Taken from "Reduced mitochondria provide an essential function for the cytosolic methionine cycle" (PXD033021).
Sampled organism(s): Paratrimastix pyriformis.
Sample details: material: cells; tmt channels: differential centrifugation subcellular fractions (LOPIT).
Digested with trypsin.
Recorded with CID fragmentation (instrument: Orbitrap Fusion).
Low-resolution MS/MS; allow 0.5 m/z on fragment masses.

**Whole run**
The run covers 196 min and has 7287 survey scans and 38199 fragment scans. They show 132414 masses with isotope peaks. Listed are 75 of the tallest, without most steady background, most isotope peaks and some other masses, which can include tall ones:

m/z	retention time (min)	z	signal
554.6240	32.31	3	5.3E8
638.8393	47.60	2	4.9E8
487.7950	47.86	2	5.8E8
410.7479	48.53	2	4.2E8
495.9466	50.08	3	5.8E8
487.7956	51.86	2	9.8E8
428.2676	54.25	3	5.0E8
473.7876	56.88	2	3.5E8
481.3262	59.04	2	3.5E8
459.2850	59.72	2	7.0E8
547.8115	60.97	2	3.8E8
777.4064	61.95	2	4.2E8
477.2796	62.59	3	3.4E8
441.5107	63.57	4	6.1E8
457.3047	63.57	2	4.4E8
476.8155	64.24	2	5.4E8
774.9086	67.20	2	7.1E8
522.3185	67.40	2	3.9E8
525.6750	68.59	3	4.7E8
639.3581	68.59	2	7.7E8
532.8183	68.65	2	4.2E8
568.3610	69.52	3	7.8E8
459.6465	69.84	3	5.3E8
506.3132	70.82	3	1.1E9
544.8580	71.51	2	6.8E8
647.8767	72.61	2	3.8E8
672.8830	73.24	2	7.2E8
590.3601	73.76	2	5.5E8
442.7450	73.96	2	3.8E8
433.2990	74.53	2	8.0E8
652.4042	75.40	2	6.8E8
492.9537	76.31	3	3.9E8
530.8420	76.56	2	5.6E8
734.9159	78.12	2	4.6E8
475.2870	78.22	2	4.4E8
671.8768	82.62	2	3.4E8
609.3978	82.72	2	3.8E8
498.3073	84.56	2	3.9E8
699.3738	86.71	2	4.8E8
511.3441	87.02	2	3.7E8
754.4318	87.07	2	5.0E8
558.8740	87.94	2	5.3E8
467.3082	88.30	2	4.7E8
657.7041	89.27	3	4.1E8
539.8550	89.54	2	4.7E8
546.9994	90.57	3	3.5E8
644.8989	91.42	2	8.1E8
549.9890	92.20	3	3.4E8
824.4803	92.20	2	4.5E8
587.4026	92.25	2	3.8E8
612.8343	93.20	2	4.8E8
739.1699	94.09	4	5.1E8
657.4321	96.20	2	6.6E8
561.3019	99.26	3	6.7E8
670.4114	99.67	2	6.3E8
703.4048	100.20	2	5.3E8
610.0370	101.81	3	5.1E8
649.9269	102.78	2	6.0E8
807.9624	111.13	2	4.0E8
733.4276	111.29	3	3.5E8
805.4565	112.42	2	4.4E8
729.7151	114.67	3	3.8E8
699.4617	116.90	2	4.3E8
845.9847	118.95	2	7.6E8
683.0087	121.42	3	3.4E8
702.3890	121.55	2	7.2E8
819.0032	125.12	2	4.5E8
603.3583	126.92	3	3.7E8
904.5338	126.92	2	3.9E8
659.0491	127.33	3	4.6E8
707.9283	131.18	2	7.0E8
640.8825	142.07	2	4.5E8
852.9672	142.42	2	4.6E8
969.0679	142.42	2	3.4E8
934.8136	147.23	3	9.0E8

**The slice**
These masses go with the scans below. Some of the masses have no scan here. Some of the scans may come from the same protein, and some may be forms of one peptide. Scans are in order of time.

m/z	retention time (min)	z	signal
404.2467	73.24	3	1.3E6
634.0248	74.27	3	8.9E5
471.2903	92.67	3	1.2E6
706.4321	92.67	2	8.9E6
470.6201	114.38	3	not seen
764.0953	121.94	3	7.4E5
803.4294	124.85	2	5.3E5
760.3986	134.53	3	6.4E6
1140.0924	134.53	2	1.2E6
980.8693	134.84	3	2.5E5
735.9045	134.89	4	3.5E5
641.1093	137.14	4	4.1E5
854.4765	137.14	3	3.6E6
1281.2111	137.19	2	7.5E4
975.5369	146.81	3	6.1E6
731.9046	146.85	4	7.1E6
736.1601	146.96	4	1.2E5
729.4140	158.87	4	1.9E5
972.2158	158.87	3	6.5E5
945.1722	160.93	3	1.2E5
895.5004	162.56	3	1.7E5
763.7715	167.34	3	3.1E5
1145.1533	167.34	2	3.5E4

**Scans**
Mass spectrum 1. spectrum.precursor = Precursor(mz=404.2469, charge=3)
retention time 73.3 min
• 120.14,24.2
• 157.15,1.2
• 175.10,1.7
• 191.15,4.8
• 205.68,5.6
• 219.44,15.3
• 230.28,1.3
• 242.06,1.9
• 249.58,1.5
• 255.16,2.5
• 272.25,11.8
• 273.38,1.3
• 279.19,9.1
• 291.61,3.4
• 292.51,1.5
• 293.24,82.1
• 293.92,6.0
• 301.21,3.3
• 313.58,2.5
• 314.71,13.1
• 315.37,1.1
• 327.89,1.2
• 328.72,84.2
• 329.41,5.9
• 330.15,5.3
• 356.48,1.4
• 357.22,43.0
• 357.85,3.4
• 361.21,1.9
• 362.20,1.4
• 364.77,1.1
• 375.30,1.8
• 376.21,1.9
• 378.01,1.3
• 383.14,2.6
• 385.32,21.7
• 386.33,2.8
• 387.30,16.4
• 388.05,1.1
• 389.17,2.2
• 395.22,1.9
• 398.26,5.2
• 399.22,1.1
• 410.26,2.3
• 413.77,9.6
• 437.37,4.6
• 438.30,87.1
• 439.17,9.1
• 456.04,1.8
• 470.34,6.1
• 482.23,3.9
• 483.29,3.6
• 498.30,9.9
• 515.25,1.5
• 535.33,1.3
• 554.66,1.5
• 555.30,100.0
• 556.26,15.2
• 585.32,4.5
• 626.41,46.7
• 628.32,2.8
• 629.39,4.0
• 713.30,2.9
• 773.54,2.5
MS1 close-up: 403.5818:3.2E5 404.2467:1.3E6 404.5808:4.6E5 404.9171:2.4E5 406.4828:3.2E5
Proposed peptide: [+229.1629]-AHFAGLLPR (very high)
Protein: Spermatogenesis-associated protein 4 (PAPYR_128, A0ABQ8UUY2)
Ion assignments:
272.25	y2
385.32	y3
498.30	y4
555.30	y5
626.41	y6
773.54	y7
387.30	y7²⁺
301.21	b1
438.30	b2
585.32	b3
293.24	b3²⁺
328.72	b4²⁺
713.30	b5
357.22	b5²⁺
413.77	b6²⁺
470.34	b7²⁺
255.16	y2-NH3
410.26	a2
120.14	imm. F
386.33	y3+i
439.17	b2+i
556.26	y5+i

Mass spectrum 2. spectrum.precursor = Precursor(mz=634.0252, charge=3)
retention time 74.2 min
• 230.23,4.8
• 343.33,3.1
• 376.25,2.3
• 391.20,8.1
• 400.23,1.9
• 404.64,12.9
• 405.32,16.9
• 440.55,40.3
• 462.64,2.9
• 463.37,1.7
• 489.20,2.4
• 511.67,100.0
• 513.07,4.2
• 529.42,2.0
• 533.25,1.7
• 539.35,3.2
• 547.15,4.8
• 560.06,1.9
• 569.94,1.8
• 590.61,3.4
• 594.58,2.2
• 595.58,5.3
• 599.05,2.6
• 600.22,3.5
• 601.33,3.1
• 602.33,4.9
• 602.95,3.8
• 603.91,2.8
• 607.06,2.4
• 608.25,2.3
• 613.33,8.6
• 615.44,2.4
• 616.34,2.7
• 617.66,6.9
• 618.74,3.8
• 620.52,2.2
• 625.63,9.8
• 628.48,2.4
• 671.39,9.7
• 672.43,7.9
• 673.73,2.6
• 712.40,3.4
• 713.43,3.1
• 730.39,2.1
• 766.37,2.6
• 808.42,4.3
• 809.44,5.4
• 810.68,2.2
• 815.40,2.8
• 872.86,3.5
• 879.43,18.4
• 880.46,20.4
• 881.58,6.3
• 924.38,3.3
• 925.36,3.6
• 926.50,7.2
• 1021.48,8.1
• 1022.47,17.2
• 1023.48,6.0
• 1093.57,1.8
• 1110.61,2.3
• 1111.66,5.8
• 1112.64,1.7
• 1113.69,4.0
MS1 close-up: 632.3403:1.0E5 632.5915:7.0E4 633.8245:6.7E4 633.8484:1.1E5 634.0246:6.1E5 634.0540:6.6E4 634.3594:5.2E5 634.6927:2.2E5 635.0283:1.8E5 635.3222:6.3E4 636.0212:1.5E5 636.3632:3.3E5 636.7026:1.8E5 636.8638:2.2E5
Proposed peptide: [+229.1629]-LSVAAHAPPDIAQQPR (very high)
Protein: protein-tyrosine-phosphatase (PAPYR_3754, A0ABQ8URQ5)
Ion assignments:
400.23	y3
712.40	y6
924.38	y8
1021.48	y9
511.67	y9²⁺
615.44	y11²⁺
343.33	b1
529.42	b3
600.22	b4
671.39	b5
808.42	b6
879.43	b7
440.55	b7²⁺
809.44	y7-H2O
404.64	b6²⁺ or y11-H2O³⁺

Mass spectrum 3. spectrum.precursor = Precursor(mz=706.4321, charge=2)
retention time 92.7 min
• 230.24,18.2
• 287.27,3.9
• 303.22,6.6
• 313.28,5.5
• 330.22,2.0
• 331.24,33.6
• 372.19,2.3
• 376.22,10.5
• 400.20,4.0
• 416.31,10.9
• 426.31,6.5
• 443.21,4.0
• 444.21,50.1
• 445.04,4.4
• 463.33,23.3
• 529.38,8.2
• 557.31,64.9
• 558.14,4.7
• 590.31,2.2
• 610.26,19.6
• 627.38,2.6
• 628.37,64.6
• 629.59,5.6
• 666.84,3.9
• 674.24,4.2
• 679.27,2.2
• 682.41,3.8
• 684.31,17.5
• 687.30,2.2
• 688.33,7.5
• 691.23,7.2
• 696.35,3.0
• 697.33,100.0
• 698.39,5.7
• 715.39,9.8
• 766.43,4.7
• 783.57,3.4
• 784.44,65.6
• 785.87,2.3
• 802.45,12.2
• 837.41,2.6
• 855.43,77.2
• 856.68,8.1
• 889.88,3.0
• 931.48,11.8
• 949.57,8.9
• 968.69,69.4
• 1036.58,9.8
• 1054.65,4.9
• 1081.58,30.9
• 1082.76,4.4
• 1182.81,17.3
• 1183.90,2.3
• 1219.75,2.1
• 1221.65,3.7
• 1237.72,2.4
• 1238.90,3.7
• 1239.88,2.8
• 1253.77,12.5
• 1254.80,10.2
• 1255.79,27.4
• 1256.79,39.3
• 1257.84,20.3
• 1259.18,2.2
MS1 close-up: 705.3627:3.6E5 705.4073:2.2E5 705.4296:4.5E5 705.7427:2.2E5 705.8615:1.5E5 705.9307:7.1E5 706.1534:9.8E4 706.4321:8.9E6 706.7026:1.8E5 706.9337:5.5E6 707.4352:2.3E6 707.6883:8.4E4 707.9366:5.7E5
Proposed peptide: [+229.1629]-TIIASSFSK[+229.1629] (very high)
Protein: Aspartate aminotransferase (PAPYR_10342, A0ABQ8U9X9)
Ion assignments:
376.22	y1
463.33	y2
610.26	y3
784.44	y5
855.43	y6
968.69	y7
1081.58	y8
331.24	b1
444.21	b2
557.31	b3
628.37	b4
715.39	b5
802.45	b6
949.57	b7
1036.58	b8
679.27	y4-H2O
766.43	y5-H2O
837.41	y6-H2O
426.31	b2-H2O
931.48	b7-H2O
303.22	a1
416.31	a2
529.38	a3
445.04	b2+i
558.14	b3+i
1082.76	y8+i

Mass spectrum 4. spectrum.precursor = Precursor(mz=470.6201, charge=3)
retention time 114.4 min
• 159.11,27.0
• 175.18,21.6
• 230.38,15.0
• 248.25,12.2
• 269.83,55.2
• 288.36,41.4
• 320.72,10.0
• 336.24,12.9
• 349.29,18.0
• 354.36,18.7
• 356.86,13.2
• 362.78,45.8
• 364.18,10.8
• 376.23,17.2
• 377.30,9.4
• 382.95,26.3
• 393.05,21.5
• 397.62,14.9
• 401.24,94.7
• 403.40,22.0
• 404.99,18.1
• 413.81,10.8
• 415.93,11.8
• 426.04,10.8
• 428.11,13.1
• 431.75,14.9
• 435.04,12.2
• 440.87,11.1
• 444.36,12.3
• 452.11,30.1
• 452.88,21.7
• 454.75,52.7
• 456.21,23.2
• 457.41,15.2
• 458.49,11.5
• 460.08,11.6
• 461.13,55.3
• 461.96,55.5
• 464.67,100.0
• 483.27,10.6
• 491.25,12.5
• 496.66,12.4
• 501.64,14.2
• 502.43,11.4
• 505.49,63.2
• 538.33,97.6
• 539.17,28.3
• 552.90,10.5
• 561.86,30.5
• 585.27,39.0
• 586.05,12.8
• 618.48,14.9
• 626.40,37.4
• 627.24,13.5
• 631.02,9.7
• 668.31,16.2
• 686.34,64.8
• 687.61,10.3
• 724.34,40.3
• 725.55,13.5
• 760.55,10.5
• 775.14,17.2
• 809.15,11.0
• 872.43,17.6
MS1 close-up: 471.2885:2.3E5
Proposed peptide: [+229.1629]-LELTWHLLR (very high)
Protein: Ubiquitinyl hydrolase 1 (PAPYR_10523, A0ABQ8U5S1)
Ion assignments:
175.18	y1
401.24	y3
538.33	y4
269.83	y4²⁺
724.34	y5
362.78	y5²⁺
585.27	b3
686.34	b4
872.43	b5
505.49	b6²⁺
561.86	b7²⁺
618.48	b8²⁺
552.90	b7-H2O²⁺
464.67	p-H2O³⁺
159.11	imm. W
539.17	y4+i

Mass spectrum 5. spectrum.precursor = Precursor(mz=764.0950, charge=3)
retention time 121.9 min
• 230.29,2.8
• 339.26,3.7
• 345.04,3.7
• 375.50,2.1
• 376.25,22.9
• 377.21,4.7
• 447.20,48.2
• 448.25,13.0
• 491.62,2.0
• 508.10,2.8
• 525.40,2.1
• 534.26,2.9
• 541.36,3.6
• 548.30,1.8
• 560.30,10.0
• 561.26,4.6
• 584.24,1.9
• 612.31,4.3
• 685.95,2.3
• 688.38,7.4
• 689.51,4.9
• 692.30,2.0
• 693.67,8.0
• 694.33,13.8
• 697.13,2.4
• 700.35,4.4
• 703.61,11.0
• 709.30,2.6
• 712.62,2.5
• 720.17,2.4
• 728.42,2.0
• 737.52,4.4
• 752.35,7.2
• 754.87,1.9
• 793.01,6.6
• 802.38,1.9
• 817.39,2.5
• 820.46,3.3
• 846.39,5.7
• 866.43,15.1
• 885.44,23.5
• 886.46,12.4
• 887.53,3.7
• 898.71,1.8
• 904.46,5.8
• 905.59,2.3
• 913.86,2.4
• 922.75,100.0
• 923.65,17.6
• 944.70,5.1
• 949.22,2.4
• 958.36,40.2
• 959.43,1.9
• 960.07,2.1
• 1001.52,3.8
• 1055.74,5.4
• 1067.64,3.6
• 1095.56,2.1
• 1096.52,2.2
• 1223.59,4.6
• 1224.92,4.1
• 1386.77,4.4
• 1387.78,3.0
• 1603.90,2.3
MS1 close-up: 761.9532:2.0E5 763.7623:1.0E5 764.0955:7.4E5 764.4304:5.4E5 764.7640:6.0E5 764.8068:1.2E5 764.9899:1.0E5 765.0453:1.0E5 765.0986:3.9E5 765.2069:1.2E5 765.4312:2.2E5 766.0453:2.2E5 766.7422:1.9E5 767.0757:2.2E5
Proposed peptide: [+229.1629]-IELDGQPLQYSEQLAK[+229.1629] (very high)
Protein: Terminal uridylyltransferase (PAPYR_6564, A0ABQ8UF26)
Ion assignments:
376.25	y1
447.20	y2
560.30	y3
688.38	y4
817.39	y5
904.46	y6
1067.64	y7
534.26	y7²⁺
703.61	y10²⁺
700.35	b4
885.44	b6
1095.56	b8
1223.59	b9
612.31	b9²⁺
1386.77	b10
737.52	b11²⁺
866.43	b13²⁺
922.75	b14²⁺
958.36	b15²⁺
793.01	b12-H2O²⁺
694.33	b10²⁺ or y10-H2O²⁺
377.21	y1+i
448.25	y2+i
561.26	y3+i
905.59	y6+i
1387.78	b10+i

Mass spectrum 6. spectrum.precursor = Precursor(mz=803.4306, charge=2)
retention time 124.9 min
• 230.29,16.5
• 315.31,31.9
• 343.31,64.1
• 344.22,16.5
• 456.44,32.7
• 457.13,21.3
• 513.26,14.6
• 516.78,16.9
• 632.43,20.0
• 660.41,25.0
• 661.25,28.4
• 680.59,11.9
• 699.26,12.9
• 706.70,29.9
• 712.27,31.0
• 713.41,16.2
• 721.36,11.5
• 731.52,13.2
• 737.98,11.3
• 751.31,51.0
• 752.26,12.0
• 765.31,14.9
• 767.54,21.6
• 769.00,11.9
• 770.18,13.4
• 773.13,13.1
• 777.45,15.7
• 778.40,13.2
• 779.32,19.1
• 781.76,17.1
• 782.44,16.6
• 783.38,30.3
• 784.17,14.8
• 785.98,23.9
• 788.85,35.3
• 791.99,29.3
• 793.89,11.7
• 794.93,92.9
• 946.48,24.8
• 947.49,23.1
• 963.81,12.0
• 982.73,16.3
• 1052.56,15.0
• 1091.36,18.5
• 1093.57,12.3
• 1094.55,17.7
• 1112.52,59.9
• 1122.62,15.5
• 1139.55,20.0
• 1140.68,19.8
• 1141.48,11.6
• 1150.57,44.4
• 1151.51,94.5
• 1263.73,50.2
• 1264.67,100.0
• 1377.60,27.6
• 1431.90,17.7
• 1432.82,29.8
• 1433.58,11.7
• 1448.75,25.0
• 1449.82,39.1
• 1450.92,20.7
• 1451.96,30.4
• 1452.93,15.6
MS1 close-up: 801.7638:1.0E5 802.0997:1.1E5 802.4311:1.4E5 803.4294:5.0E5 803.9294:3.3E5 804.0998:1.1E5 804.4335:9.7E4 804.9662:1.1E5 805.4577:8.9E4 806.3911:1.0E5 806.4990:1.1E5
Proposed peptide: [+229.1629]-LIGFFSSASYER (high)
Protein: Spermatogenesis-associated protein 4 (PAPYR_128, A0ABQ8UUY2)
Ion assignments:
712.27	y6
946.48	y8
1093.57	y9
1150.57	y10
1263.73	y11
343.31	b1
456.44	b2
513.26	b3
660.41	b4
1052.56	b8
1139.55	b9
1431.90	b11
782.44	y7-NH3
315.31	a1
632.43	a4 or y11²⁺
713.41	y6+i

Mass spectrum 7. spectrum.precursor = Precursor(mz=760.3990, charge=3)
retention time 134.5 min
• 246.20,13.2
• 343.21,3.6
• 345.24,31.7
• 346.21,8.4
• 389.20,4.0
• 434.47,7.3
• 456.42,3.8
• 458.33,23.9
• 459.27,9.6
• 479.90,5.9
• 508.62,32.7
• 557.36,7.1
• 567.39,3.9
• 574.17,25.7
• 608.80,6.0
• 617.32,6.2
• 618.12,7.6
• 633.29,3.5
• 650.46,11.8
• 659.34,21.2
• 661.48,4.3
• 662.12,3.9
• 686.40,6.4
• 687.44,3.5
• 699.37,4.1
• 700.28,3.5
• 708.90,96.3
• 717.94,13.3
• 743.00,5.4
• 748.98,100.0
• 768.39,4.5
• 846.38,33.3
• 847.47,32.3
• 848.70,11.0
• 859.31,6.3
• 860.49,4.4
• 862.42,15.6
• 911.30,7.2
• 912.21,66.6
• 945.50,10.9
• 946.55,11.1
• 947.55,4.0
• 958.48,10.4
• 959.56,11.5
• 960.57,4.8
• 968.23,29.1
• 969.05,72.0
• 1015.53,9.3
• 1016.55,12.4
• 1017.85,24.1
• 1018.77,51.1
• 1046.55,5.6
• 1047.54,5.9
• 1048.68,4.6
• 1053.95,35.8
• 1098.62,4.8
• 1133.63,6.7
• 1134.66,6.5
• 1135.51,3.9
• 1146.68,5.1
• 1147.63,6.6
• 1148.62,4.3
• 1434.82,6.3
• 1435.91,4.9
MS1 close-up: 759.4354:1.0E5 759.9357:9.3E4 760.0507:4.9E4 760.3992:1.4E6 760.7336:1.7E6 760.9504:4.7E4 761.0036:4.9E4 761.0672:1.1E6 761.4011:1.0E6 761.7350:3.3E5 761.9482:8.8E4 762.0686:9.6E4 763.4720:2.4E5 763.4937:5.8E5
Proposed peptide: [+229.1629]-IIGADC[+57.0215]VGMSTVC[+57.0215]EVIVAR (very high)
Protein: Purine nucleoside phosphorylase (PAPYR_1748, A0ABQ8UR69)
Ion assignments:
246.20	y2
345.24	y3
458.33	y4
557.36	y5
686.40	y6
846.38	y7
945.50	y8
1046.55	y9
1133.63	y10
633.29	y11²⁺
661.48	y12²⁺
912.21	y17²⁺
969.05	y18²⁺
343.21	b1
456.42	b2
699.37	b5
859.31	b6
958.48	b7
1015.53	b8
1146.68	b9
574.17	b9²⁺
617.32	b10²⁺
968.23	b16²⁺
1017.85	b17²⁺
459.27	y4+i
687.44	y6+i
860.49	b6+i

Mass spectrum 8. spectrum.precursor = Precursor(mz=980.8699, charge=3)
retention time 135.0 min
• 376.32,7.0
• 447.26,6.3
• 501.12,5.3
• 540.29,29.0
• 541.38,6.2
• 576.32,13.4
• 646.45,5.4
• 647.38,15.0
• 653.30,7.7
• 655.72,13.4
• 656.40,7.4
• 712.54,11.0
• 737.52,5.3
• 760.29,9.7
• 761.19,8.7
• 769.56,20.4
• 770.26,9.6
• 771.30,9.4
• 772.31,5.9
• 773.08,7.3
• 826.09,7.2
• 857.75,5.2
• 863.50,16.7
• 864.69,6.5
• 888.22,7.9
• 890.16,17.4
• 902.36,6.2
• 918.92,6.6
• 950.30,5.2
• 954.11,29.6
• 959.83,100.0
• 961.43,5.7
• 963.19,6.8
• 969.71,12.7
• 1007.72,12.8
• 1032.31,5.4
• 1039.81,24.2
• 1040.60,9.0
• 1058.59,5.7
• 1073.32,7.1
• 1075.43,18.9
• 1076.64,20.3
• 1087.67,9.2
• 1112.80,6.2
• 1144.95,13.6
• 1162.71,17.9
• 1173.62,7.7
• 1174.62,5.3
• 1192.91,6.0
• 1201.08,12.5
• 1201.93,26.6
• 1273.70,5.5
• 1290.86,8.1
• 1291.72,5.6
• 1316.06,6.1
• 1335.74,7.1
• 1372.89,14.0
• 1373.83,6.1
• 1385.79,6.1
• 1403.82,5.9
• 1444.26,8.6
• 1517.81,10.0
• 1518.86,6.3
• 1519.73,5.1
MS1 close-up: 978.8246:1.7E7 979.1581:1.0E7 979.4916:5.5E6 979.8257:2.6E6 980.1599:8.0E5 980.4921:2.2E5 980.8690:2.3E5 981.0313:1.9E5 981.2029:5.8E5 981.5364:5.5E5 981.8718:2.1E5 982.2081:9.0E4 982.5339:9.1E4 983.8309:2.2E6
Proposed peptide: [+229.1629]-VGDIM[+15.9949]LIADHINLQGQNPLIGPNPR (very high)
Protein: Purine nucleoside phosphorylase (PAPYR_1748, A0ABQ8UR69)
Ion assignments:
540.29	y5
653.30	y6
863.50	y8
1162.71	y11
1290.86	y12
1403.82	y13
1517.81	y14
501.12	b3
1058.59	b8
1173.62	b9
655.72	b10²⁺
712.54	b11²⁺
769.56	b12²⁺
826.09	b13²⁺
890.16	b14²⁺
1039.81	b17²⁺
1144.95	b19²⁺
1201.08	b20²⁺
1087.67	y10-H2O
1273.70	y12-NH3
969.71	b7-H2O
959.83	y9-H2O or a7
541.38	y5+i
864.69	y8+i
1174.62	b9+i
1291.72	y12+i
1518.86	y14+i

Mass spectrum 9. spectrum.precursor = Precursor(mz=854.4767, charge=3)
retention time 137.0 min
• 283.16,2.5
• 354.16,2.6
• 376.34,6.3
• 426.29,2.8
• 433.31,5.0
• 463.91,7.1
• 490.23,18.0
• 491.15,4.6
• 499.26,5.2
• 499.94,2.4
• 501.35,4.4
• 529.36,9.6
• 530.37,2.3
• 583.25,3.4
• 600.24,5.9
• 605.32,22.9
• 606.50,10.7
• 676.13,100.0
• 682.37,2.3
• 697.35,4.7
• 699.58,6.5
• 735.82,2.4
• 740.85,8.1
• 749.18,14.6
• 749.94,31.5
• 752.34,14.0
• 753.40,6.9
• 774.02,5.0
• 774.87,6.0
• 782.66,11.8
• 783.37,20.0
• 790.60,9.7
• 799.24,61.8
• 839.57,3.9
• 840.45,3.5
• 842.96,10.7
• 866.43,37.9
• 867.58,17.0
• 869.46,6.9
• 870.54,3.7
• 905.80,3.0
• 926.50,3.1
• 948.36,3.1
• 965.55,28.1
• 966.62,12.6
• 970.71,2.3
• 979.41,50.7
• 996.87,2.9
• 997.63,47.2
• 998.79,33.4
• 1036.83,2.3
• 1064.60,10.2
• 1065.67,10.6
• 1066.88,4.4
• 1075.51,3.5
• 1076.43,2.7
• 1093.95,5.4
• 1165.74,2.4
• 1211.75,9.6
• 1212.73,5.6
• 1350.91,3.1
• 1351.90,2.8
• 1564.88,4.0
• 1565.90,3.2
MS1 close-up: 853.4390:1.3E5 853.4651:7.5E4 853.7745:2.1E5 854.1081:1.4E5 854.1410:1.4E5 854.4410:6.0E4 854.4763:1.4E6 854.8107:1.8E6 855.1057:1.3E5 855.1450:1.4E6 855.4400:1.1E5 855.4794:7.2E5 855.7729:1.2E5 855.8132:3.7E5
Proposed peptide: [+229.1629]-VSLPATAGAPANAFVVNFDGGK[+229.1629] (very high)
Protein: protein-tyrosine-phosphatase (PAPYR_3754, A0ABQ8URQ5)
Ion assignments:
376.34	y1
433.31	y2
490.23	y3
605.32	y4
752.34	y5
866.43	y6
965.55	y7
1064.60	y8
1211.75	y9
1564.88	y13
783.37	y13²⁺
529.36	b3
697.35	b5
869.46	b7
926.50	b8
997.63	b9
1165.74	b11
583.25	b11²⁺
1350.91	b13
676.13	b13²⁺
749.18	b14²⁺
799.24	b15²⁺
979.41	b18²⁺
774.02	y13-H2O²⁺
839.57	b16-H2O²⁺
501.35	a3
740.85	b14-H2O²⁺ or b14-NH3²⁺
491.15	y3+i
530.37	b3+i
606.50	y4+i
753.40	y5+i
867.58	y6+i
870.54	b7+i
966.62	y7+i
998.79	b9+i
1212.73	y9+i
1351.90	b13+i
1565.90	y13+i

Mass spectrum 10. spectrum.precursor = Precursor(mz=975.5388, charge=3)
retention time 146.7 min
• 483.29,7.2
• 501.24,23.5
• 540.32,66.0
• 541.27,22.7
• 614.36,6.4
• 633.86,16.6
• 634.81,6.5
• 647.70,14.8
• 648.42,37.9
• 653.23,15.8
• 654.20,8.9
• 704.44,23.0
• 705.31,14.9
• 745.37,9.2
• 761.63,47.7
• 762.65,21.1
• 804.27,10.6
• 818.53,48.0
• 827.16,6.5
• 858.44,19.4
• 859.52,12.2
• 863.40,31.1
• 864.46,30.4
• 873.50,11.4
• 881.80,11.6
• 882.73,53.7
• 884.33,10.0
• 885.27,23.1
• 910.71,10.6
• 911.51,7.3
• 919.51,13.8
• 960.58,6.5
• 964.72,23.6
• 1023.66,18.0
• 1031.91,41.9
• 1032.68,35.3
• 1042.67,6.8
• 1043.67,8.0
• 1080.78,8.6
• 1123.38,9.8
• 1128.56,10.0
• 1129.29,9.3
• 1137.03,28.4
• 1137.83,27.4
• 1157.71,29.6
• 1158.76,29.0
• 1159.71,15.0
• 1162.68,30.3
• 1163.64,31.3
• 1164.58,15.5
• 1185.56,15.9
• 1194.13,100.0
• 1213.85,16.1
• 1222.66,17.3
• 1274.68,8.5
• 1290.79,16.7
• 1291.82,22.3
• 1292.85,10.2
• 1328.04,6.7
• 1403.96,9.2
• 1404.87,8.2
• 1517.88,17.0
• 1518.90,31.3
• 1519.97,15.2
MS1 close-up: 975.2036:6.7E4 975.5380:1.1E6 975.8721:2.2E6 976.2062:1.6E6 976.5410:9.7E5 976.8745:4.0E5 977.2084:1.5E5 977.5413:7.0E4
Relative to scan 8, this peptide measures about 15.99 Da lighter. Recurring here: scan 8's b3, y5, y6, y8, y11, y12, y13 and y14. Shifted by that mass, divided by the ion's charge: scan 8's b8 to 1042.67, b9 to 1157.71, b11²⁺ to 704.44, b12²⁺ to 761.63, b17²⁺ to 1031.91.
Proposed peptide: [+229.1629]-VGDIMLIADHINLQGQNPLIGPNPR (very high)
Protein: Purine nucleoside phosphorylase (PAPYR_1748, A0ABQ8UR69)
Ion assignments:
540.32	y5
653.23	y6
863.40	y8
1162.68	y11
1290.79	y12
1403.96	y13
1517.88	y14
501.24	b3
614.36	b4
745.37	b5
858.44	b6
1042.67	b8
1157.71	b9
704.44	b11²⁺
761.63	b12²⁺
910.71	b15²⁺
1031.91	b17²⁺
1137.03	b19²⁺
960.58	y9-NH3
541.27	y5+i
654.20	y6+i
859.52	b6+i
1404.87	y13+i

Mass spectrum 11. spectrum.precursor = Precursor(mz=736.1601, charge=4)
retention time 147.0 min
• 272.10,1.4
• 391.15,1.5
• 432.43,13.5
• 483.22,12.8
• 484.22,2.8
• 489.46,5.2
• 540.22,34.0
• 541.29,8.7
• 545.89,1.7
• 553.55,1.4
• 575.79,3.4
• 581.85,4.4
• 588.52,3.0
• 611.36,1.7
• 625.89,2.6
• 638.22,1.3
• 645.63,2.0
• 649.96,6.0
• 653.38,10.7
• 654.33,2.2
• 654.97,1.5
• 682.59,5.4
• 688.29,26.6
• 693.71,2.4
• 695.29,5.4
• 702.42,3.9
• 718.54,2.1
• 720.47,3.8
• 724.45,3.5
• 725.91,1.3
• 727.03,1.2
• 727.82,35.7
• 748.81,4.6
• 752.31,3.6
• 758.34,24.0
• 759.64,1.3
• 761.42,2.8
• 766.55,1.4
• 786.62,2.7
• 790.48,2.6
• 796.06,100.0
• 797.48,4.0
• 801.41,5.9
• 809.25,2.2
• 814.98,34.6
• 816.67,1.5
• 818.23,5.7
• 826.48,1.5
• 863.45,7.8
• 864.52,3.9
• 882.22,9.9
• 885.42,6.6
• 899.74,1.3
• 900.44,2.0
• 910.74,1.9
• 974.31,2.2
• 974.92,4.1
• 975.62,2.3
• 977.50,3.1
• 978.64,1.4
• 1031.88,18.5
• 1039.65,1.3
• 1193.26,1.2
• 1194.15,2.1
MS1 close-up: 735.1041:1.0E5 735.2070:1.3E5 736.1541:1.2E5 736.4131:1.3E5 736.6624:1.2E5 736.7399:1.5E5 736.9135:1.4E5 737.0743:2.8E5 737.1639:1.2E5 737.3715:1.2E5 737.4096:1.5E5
Proposed peptide: [+229.1629]-VGDIM[+15.9949]LIADHINLQGQNPLIGPNPR picked at isotope +1 (moderate) or [+229.1629]-VGDIM[+15.9949]LIADHIN[+0.9840]LQGQNPLIGPNPR (very low)
A deamidated peptide is hard to tell from a heavier isotope of the unmodified one.
Protein: Purine nucleoside phosphorylase (PAPYR_1748, A0ABQ8UR69)
Ion assignments, taking the likeliest candidate:
483.22	y4
540.22	y5
653.38	y6
863.45	y8
432.43	y8²⁺
489.46	y9²⁺
581.85	y11²⁺
702.42	y13²⁺
727.82	y20³⁺
761.42	b5
484.22	y4+i
541.29	y5+i
654.33	y6+i
864.52	y8+i

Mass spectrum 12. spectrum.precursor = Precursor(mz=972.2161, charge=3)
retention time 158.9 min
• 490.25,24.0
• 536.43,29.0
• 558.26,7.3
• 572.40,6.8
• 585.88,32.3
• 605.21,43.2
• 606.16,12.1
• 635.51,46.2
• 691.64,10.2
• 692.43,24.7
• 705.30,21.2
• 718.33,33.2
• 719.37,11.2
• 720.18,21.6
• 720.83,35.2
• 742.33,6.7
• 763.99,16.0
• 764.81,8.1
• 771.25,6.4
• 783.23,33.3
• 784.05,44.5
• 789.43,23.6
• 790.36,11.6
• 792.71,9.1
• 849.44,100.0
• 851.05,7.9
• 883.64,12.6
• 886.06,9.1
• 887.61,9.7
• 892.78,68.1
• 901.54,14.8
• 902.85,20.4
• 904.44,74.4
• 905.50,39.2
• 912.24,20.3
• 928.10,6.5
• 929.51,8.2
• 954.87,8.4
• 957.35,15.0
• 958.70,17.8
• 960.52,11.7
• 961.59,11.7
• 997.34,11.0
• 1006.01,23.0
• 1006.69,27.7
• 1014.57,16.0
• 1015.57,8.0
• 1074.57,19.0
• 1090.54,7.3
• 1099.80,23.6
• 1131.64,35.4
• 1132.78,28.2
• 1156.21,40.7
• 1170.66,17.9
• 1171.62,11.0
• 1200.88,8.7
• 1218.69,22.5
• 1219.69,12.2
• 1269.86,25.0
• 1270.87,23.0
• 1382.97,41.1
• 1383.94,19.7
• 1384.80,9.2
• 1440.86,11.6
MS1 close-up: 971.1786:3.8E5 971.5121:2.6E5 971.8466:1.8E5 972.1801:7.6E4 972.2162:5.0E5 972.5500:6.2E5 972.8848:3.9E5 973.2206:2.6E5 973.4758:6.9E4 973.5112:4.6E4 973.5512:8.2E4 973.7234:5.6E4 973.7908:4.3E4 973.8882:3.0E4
Proposed peptide: [+229.1629]-YSGPAPVLGVVLGSGLSGVAN[+0.9840]AIDNK[+229.1629] (high)
Protein: Purine nucleoside phosphorylase (PAPYR_1748, A0ABQ8UR69)
Ion assignments:
490.25	y2
605.21	y3
718.33	y4
789.43	y5
904.44	y6
1074.57	y8
1131.64	y9
1218.69	y10
705.30	b5
901.54	b7
1014.57	b8
1170.66	b10
585.88	b10²⁺
635.51	b11²⁺
1382.97	b12
720.83	b13²⁺
763.99	b14²⁺
792.71	b15²⁺
849.44	b16²⁺
892.78	b17²⁺
1006.01	b20²⁺
771.25	y5-H2O
912.24	b18-H2O²⁺
961.59	b19-H2O²⁺
883.64	b17-H2O²⁺ or b7-H2O
606.16	y3+i
719.37	y4+i
790.36	y5+i
905.50	y6+i
1015.57	b8+i
1132.78	y9+i
1171.62	b10+i
1219.69	y10+i
1383.94	b12+i

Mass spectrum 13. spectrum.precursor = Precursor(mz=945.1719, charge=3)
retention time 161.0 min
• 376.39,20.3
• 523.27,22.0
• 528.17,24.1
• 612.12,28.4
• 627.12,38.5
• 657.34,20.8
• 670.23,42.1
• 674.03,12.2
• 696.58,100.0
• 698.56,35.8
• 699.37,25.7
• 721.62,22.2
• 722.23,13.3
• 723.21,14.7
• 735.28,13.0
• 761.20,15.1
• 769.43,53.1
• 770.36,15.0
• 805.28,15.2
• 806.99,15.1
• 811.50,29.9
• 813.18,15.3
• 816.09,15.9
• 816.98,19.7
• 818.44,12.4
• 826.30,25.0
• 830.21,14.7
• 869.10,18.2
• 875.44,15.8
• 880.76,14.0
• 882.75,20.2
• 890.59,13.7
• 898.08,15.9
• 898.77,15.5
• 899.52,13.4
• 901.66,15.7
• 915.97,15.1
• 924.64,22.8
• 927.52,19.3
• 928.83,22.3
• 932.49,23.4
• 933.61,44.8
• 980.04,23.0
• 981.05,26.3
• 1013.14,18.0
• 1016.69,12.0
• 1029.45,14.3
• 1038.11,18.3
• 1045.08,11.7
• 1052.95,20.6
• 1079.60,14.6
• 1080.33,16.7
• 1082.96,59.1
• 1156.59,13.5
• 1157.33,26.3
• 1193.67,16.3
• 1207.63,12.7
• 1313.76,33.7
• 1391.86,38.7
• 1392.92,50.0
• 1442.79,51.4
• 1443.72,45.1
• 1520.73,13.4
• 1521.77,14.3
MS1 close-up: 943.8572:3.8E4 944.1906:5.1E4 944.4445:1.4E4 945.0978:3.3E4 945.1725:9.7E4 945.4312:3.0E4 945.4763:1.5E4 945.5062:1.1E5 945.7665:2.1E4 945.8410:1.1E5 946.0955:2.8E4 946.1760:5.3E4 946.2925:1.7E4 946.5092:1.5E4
Proposed peptide: [+229.1629]-QAVVAAGLDC[+57.0215]VEPSGAFYVFFK[+229.1629] (very high)
Protein: Aspartate aminotransferase (PAPYR_10342, A0ABQ8U9X9)
Ion assignments:
523.27	y2
670.23	y3
932.49	y5
1079.60	y6
1207.63	y8
1391.86	y10
696.58	y10²⁺
1520.73	y11
761.20	y11²⁺
890.59	y13²⁺
528.17	b3
627.12	b4
698.56	b5
826.30	b7
1313.76	b11
657.34	b11²⁺
1442.79	b12
722.23	b12²⁺
1082.96	b19²⁺
1521.77	b13-H2O
869.10	b16-H2O²⁺
769.43	y4 or b6
1443.72	b12+i

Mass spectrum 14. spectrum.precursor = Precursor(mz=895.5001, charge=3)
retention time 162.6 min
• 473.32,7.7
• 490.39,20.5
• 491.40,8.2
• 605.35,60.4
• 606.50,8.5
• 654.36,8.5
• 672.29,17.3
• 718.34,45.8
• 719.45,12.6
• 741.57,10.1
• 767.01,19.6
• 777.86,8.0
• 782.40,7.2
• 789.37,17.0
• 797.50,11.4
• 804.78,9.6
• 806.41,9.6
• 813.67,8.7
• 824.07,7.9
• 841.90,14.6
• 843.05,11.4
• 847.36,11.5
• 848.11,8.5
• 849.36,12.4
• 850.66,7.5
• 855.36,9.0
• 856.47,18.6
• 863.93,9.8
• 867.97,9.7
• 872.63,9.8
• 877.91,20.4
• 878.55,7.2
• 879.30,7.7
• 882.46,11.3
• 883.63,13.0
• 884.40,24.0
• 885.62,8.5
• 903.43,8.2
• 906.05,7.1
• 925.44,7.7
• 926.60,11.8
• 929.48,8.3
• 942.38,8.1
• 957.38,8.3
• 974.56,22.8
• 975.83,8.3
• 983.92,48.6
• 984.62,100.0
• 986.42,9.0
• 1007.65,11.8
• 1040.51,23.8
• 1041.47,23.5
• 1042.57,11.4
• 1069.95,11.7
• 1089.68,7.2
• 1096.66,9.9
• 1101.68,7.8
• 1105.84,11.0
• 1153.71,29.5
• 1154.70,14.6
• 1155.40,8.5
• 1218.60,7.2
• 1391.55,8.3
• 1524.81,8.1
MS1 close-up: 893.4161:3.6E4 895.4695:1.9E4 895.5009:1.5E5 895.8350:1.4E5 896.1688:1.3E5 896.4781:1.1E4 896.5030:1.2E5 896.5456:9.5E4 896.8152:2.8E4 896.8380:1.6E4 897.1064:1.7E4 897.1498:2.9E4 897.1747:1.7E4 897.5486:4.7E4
Relative to scan 12, this peptide measures about 230.15 Da lighter. Shared peaks include that scan's y2, y3, y4 and y5. Shifted by that mass, divided by the ion's charge: scan 12's b17²⁺ to 777.86.
Proposed peptide: YSGPAPVLGVVLGSGLSGVANAIDNK[+229.1629] (high)
Protein: Purine nucleoside phosphorylase (PAPYR_1748, A0ABQ8UR69)
Ion assignments:
490.39	y2
605.35	y3
718.34	y4
789.37	y5
903.43	y6
974.56	y7
872.63	y16²⁺
672.29	b7
1153.71	b12
777.86	b17²⁺
806.41	b18²⁺
856.47	b19²⁺
983.92	b22²⁺
1155.40	b25²⁺
473.32	y2-NH3
654.36	b7-H2O
797.50	b18-H2O²⁺
882.46	b20-H2O²⁺
1040.51	b11 or b23²⁺
491.40	y2+i
606.50	y3+i
719.45	y4+i
1154.70	b12+i

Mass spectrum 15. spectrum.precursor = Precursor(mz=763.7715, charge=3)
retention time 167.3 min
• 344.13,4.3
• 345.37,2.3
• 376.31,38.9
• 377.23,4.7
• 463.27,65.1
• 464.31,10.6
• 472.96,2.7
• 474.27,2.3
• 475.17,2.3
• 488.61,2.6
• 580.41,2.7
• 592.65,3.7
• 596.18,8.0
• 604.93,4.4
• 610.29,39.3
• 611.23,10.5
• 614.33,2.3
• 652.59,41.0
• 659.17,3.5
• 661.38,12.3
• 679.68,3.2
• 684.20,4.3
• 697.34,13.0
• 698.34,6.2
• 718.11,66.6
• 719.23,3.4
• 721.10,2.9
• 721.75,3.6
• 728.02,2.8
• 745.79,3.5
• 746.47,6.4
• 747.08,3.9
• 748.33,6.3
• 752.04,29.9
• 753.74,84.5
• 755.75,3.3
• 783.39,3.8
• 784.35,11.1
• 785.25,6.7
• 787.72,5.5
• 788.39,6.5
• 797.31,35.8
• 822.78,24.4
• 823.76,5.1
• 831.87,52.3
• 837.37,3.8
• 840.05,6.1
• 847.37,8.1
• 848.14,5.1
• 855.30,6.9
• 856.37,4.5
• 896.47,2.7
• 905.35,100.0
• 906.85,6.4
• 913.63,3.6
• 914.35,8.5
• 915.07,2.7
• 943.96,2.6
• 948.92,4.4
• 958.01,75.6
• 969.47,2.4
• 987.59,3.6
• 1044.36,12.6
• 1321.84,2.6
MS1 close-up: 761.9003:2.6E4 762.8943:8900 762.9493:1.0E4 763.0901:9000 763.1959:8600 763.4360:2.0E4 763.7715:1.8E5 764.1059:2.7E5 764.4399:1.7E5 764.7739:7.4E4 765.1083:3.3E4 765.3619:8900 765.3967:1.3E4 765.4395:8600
Relative to scan 3, this peptide measures about 877.44 Da heavier. Recurring here: that scan's y1, y2, y3, y5 and y6.
Proposed peptide: [+229.1629]-IMPLYPYTIIASSFSK[+229.1629] (very high)
Protein: Aspartate aminotransferase (PAPYR_10342, A0ABQ8U9X9)
Ion assignments:
376.31	y1
463.27	y2
610.29	y3
697.34	y4
784.35	y5
855.30	y6
721.75	y11²⁺
474.27	b2
847.37	b5
604.93	b8²⁺
661.38	b9²⁺
718.11	b10²⁺
753.74	b11²⁺
797.31	b12²⁺
914.35	b14²⁺
958.01	b15²⁺
837.37	y6-H2O
652.59	b9-H2O²⁺
596.18	b8-H2O²⁺ or b8-NH3²⁺
377.23	y1+i
464.31	y2+i
611.23	y3+i
698.34	y4+i
785.25	y5+i
856.37	y6+i

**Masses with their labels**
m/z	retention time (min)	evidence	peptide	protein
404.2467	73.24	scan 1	[+229.1629]-AHFAGLLPR	Spermatogenesis-associated protein 4 (A0ABQ8UUY2)
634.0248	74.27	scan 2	[+229.1629]-LSVAAHAPPDIAQQPR	protein-tyrosine-phosphatase (A0ABQ8URQ5)
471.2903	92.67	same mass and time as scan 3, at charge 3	[+229.1629]-TIIASSFSK[+229.1629]	Aspartate aminotransferase (A0ABQ8U9X9)
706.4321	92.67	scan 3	[+229.1629]-TIIASSFSK[+229.1629]	Aspartate aminotransferase (A0ABQ8U9X9)
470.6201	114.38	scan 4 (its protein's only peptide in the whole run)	[+229.1629]-LELTWHLLR	Ubiquitinyl hydrolase 1 (A0ABQ8U5S1) (rests on one peptide)
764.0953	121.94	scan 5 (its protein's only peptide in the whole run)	[+229.1629]-IELDGQPLQYSEQLAK[+229.1629]	Terminal uridylyltransferase (A0ABQ8UF26) (rests on one peptide)
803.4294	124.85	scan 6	[+229.1629]-LIGFFSSASYER	Spermatogenesis-associated protein 4 (A0ABQ8UUY2)
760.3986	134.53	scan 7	[+229.1629]-IIGADC[+57.0215]VGMSTVC[+57.0215]EVIVAR	Purine nucleoside phosphorylase (A0ABQ8UR69)
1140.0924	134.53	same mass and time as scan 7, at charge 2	[+229.1629]-IIGADC[+57.0215]VGMSTVC[+57.0215]EVIVAR	Purine nucleoside phosphorylase (A0ABQ8UR69)
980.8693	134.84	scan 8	[+229.1629]-VGDIM[+15.9949]LIADHINLQGQNPLIGPNPR	Purine nucleoside phosphorylase (A0ABQ8UR69)
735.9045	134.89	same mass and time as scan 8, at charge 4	[+229.1629]-VGDIM[+15.9949]LIADHINLQGQNPLIGPNPR	Purine nucleoside phosphorylase (A0ABQ8UR69)
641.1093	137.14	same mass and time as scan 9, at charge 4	[+229.1629]-VSLPATAGAPANAFVVNFDGGK[+229.1629]	protein-tyrosine-phosphatase (A0ABQ8URQ5)
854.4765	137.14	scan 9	[+229.1629]-VSLPATAGAPANAFVVNFDGGK[+229.1629]	protein-tyrosine-phosphatase (A0ABQ8URQ5)
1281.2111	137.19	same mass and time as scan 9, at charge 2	[+229.1629]-VSLPATAGAPANAFVVNFDGGK[+229.1629]	protein-tyrosine-phosphatase (A0ABQ8URQ5)
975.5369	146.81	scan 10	[+229.1629]-VGDIMLIADHINLQGQNPLIGPNPR	Purine nucleoside phosphorylase (A0ABQ8UR69)
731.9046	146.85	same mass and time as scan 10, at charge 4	[+229.1629]-VGDIMLIADHINLQGQNPLIGPNPR	Purine nucleoside phosphorylase (A0ABQ8UR69)
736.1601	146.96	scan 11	[+229.1629]-VGDIM[+15.9949]LIADHINLQGQNPLIGPNPR picked at isotope +1 (uncertain)	Purine nucleoside phosphorylase (A0ABQ8UR69)
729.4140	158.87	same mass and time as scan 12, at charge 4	[+229.1629]-YSGPAPVLGVVLGSGLSGVAN[+0.9840]AIDNK[+229.1629]	Purine nucleoside phosphorylase (A0ABQ8UR69)
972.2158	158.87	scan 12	[+229.1629]-YSGPAPVLGVVLGSGLSGVAN[+0.9840]AIDNK[+229.1629]	Purine nucleoside phosphorylase (A0ABQ8UR69)
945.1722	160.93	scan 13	[+229.1629]-QAVVAAGLDC[+57.0215]VEPSGAFYVFFK[+229.1629]	Aspartate aminotransferase (A0ABQ8U9X9)
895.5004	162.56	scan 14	YSGPAPVLGVVLGSGLSGVANAIDNK[+229.1629]	Purine nucleoside phosphorylase (A0ABQ8UR69)
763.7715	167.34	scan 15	[+229.1629]-IMPLYPYTIIASSFSK[+229.1629]	Aspartate aminotransferase (A0ABQ8U9X9)
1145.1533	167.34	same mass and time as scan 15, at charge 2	[+229.1629]-IMPLYPYTIIASSFSK[+229.1629]	Aspartate aminotransferase (A0ABQ8U9X9)

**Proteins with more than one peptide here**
- Scans 1 and 6: 2 peptides of Spermatogenesis-associated protein 4 (PAPYR_128, A0ABQ8UUY2). These scans cover residues 341-361 of its 399 residues.
- Scans 2 and 9: 2 peptides of protein-tyrosine-phosphatase (PAPYR_3754, A0ABQ8URQ5). These scans cover residues 201-222 and 420-435 of its 1045 residues.
- Scans 3, 13 and 15: 3 peptides of Aspartate aminotransferase (PAPYR_10342, A0ABQ8U9X9). These scans cover residues 232-247 and 316-337 of its 414 residues.
- Scans 7, 8, 10, 11, 12 and 14: 3 peptides of Purine nucleoside phosphorylase (PAPYR_1748, A0ABQ8UR69). These scans cover residues 25-50, 131-155 and 217-235 of its 291 residues.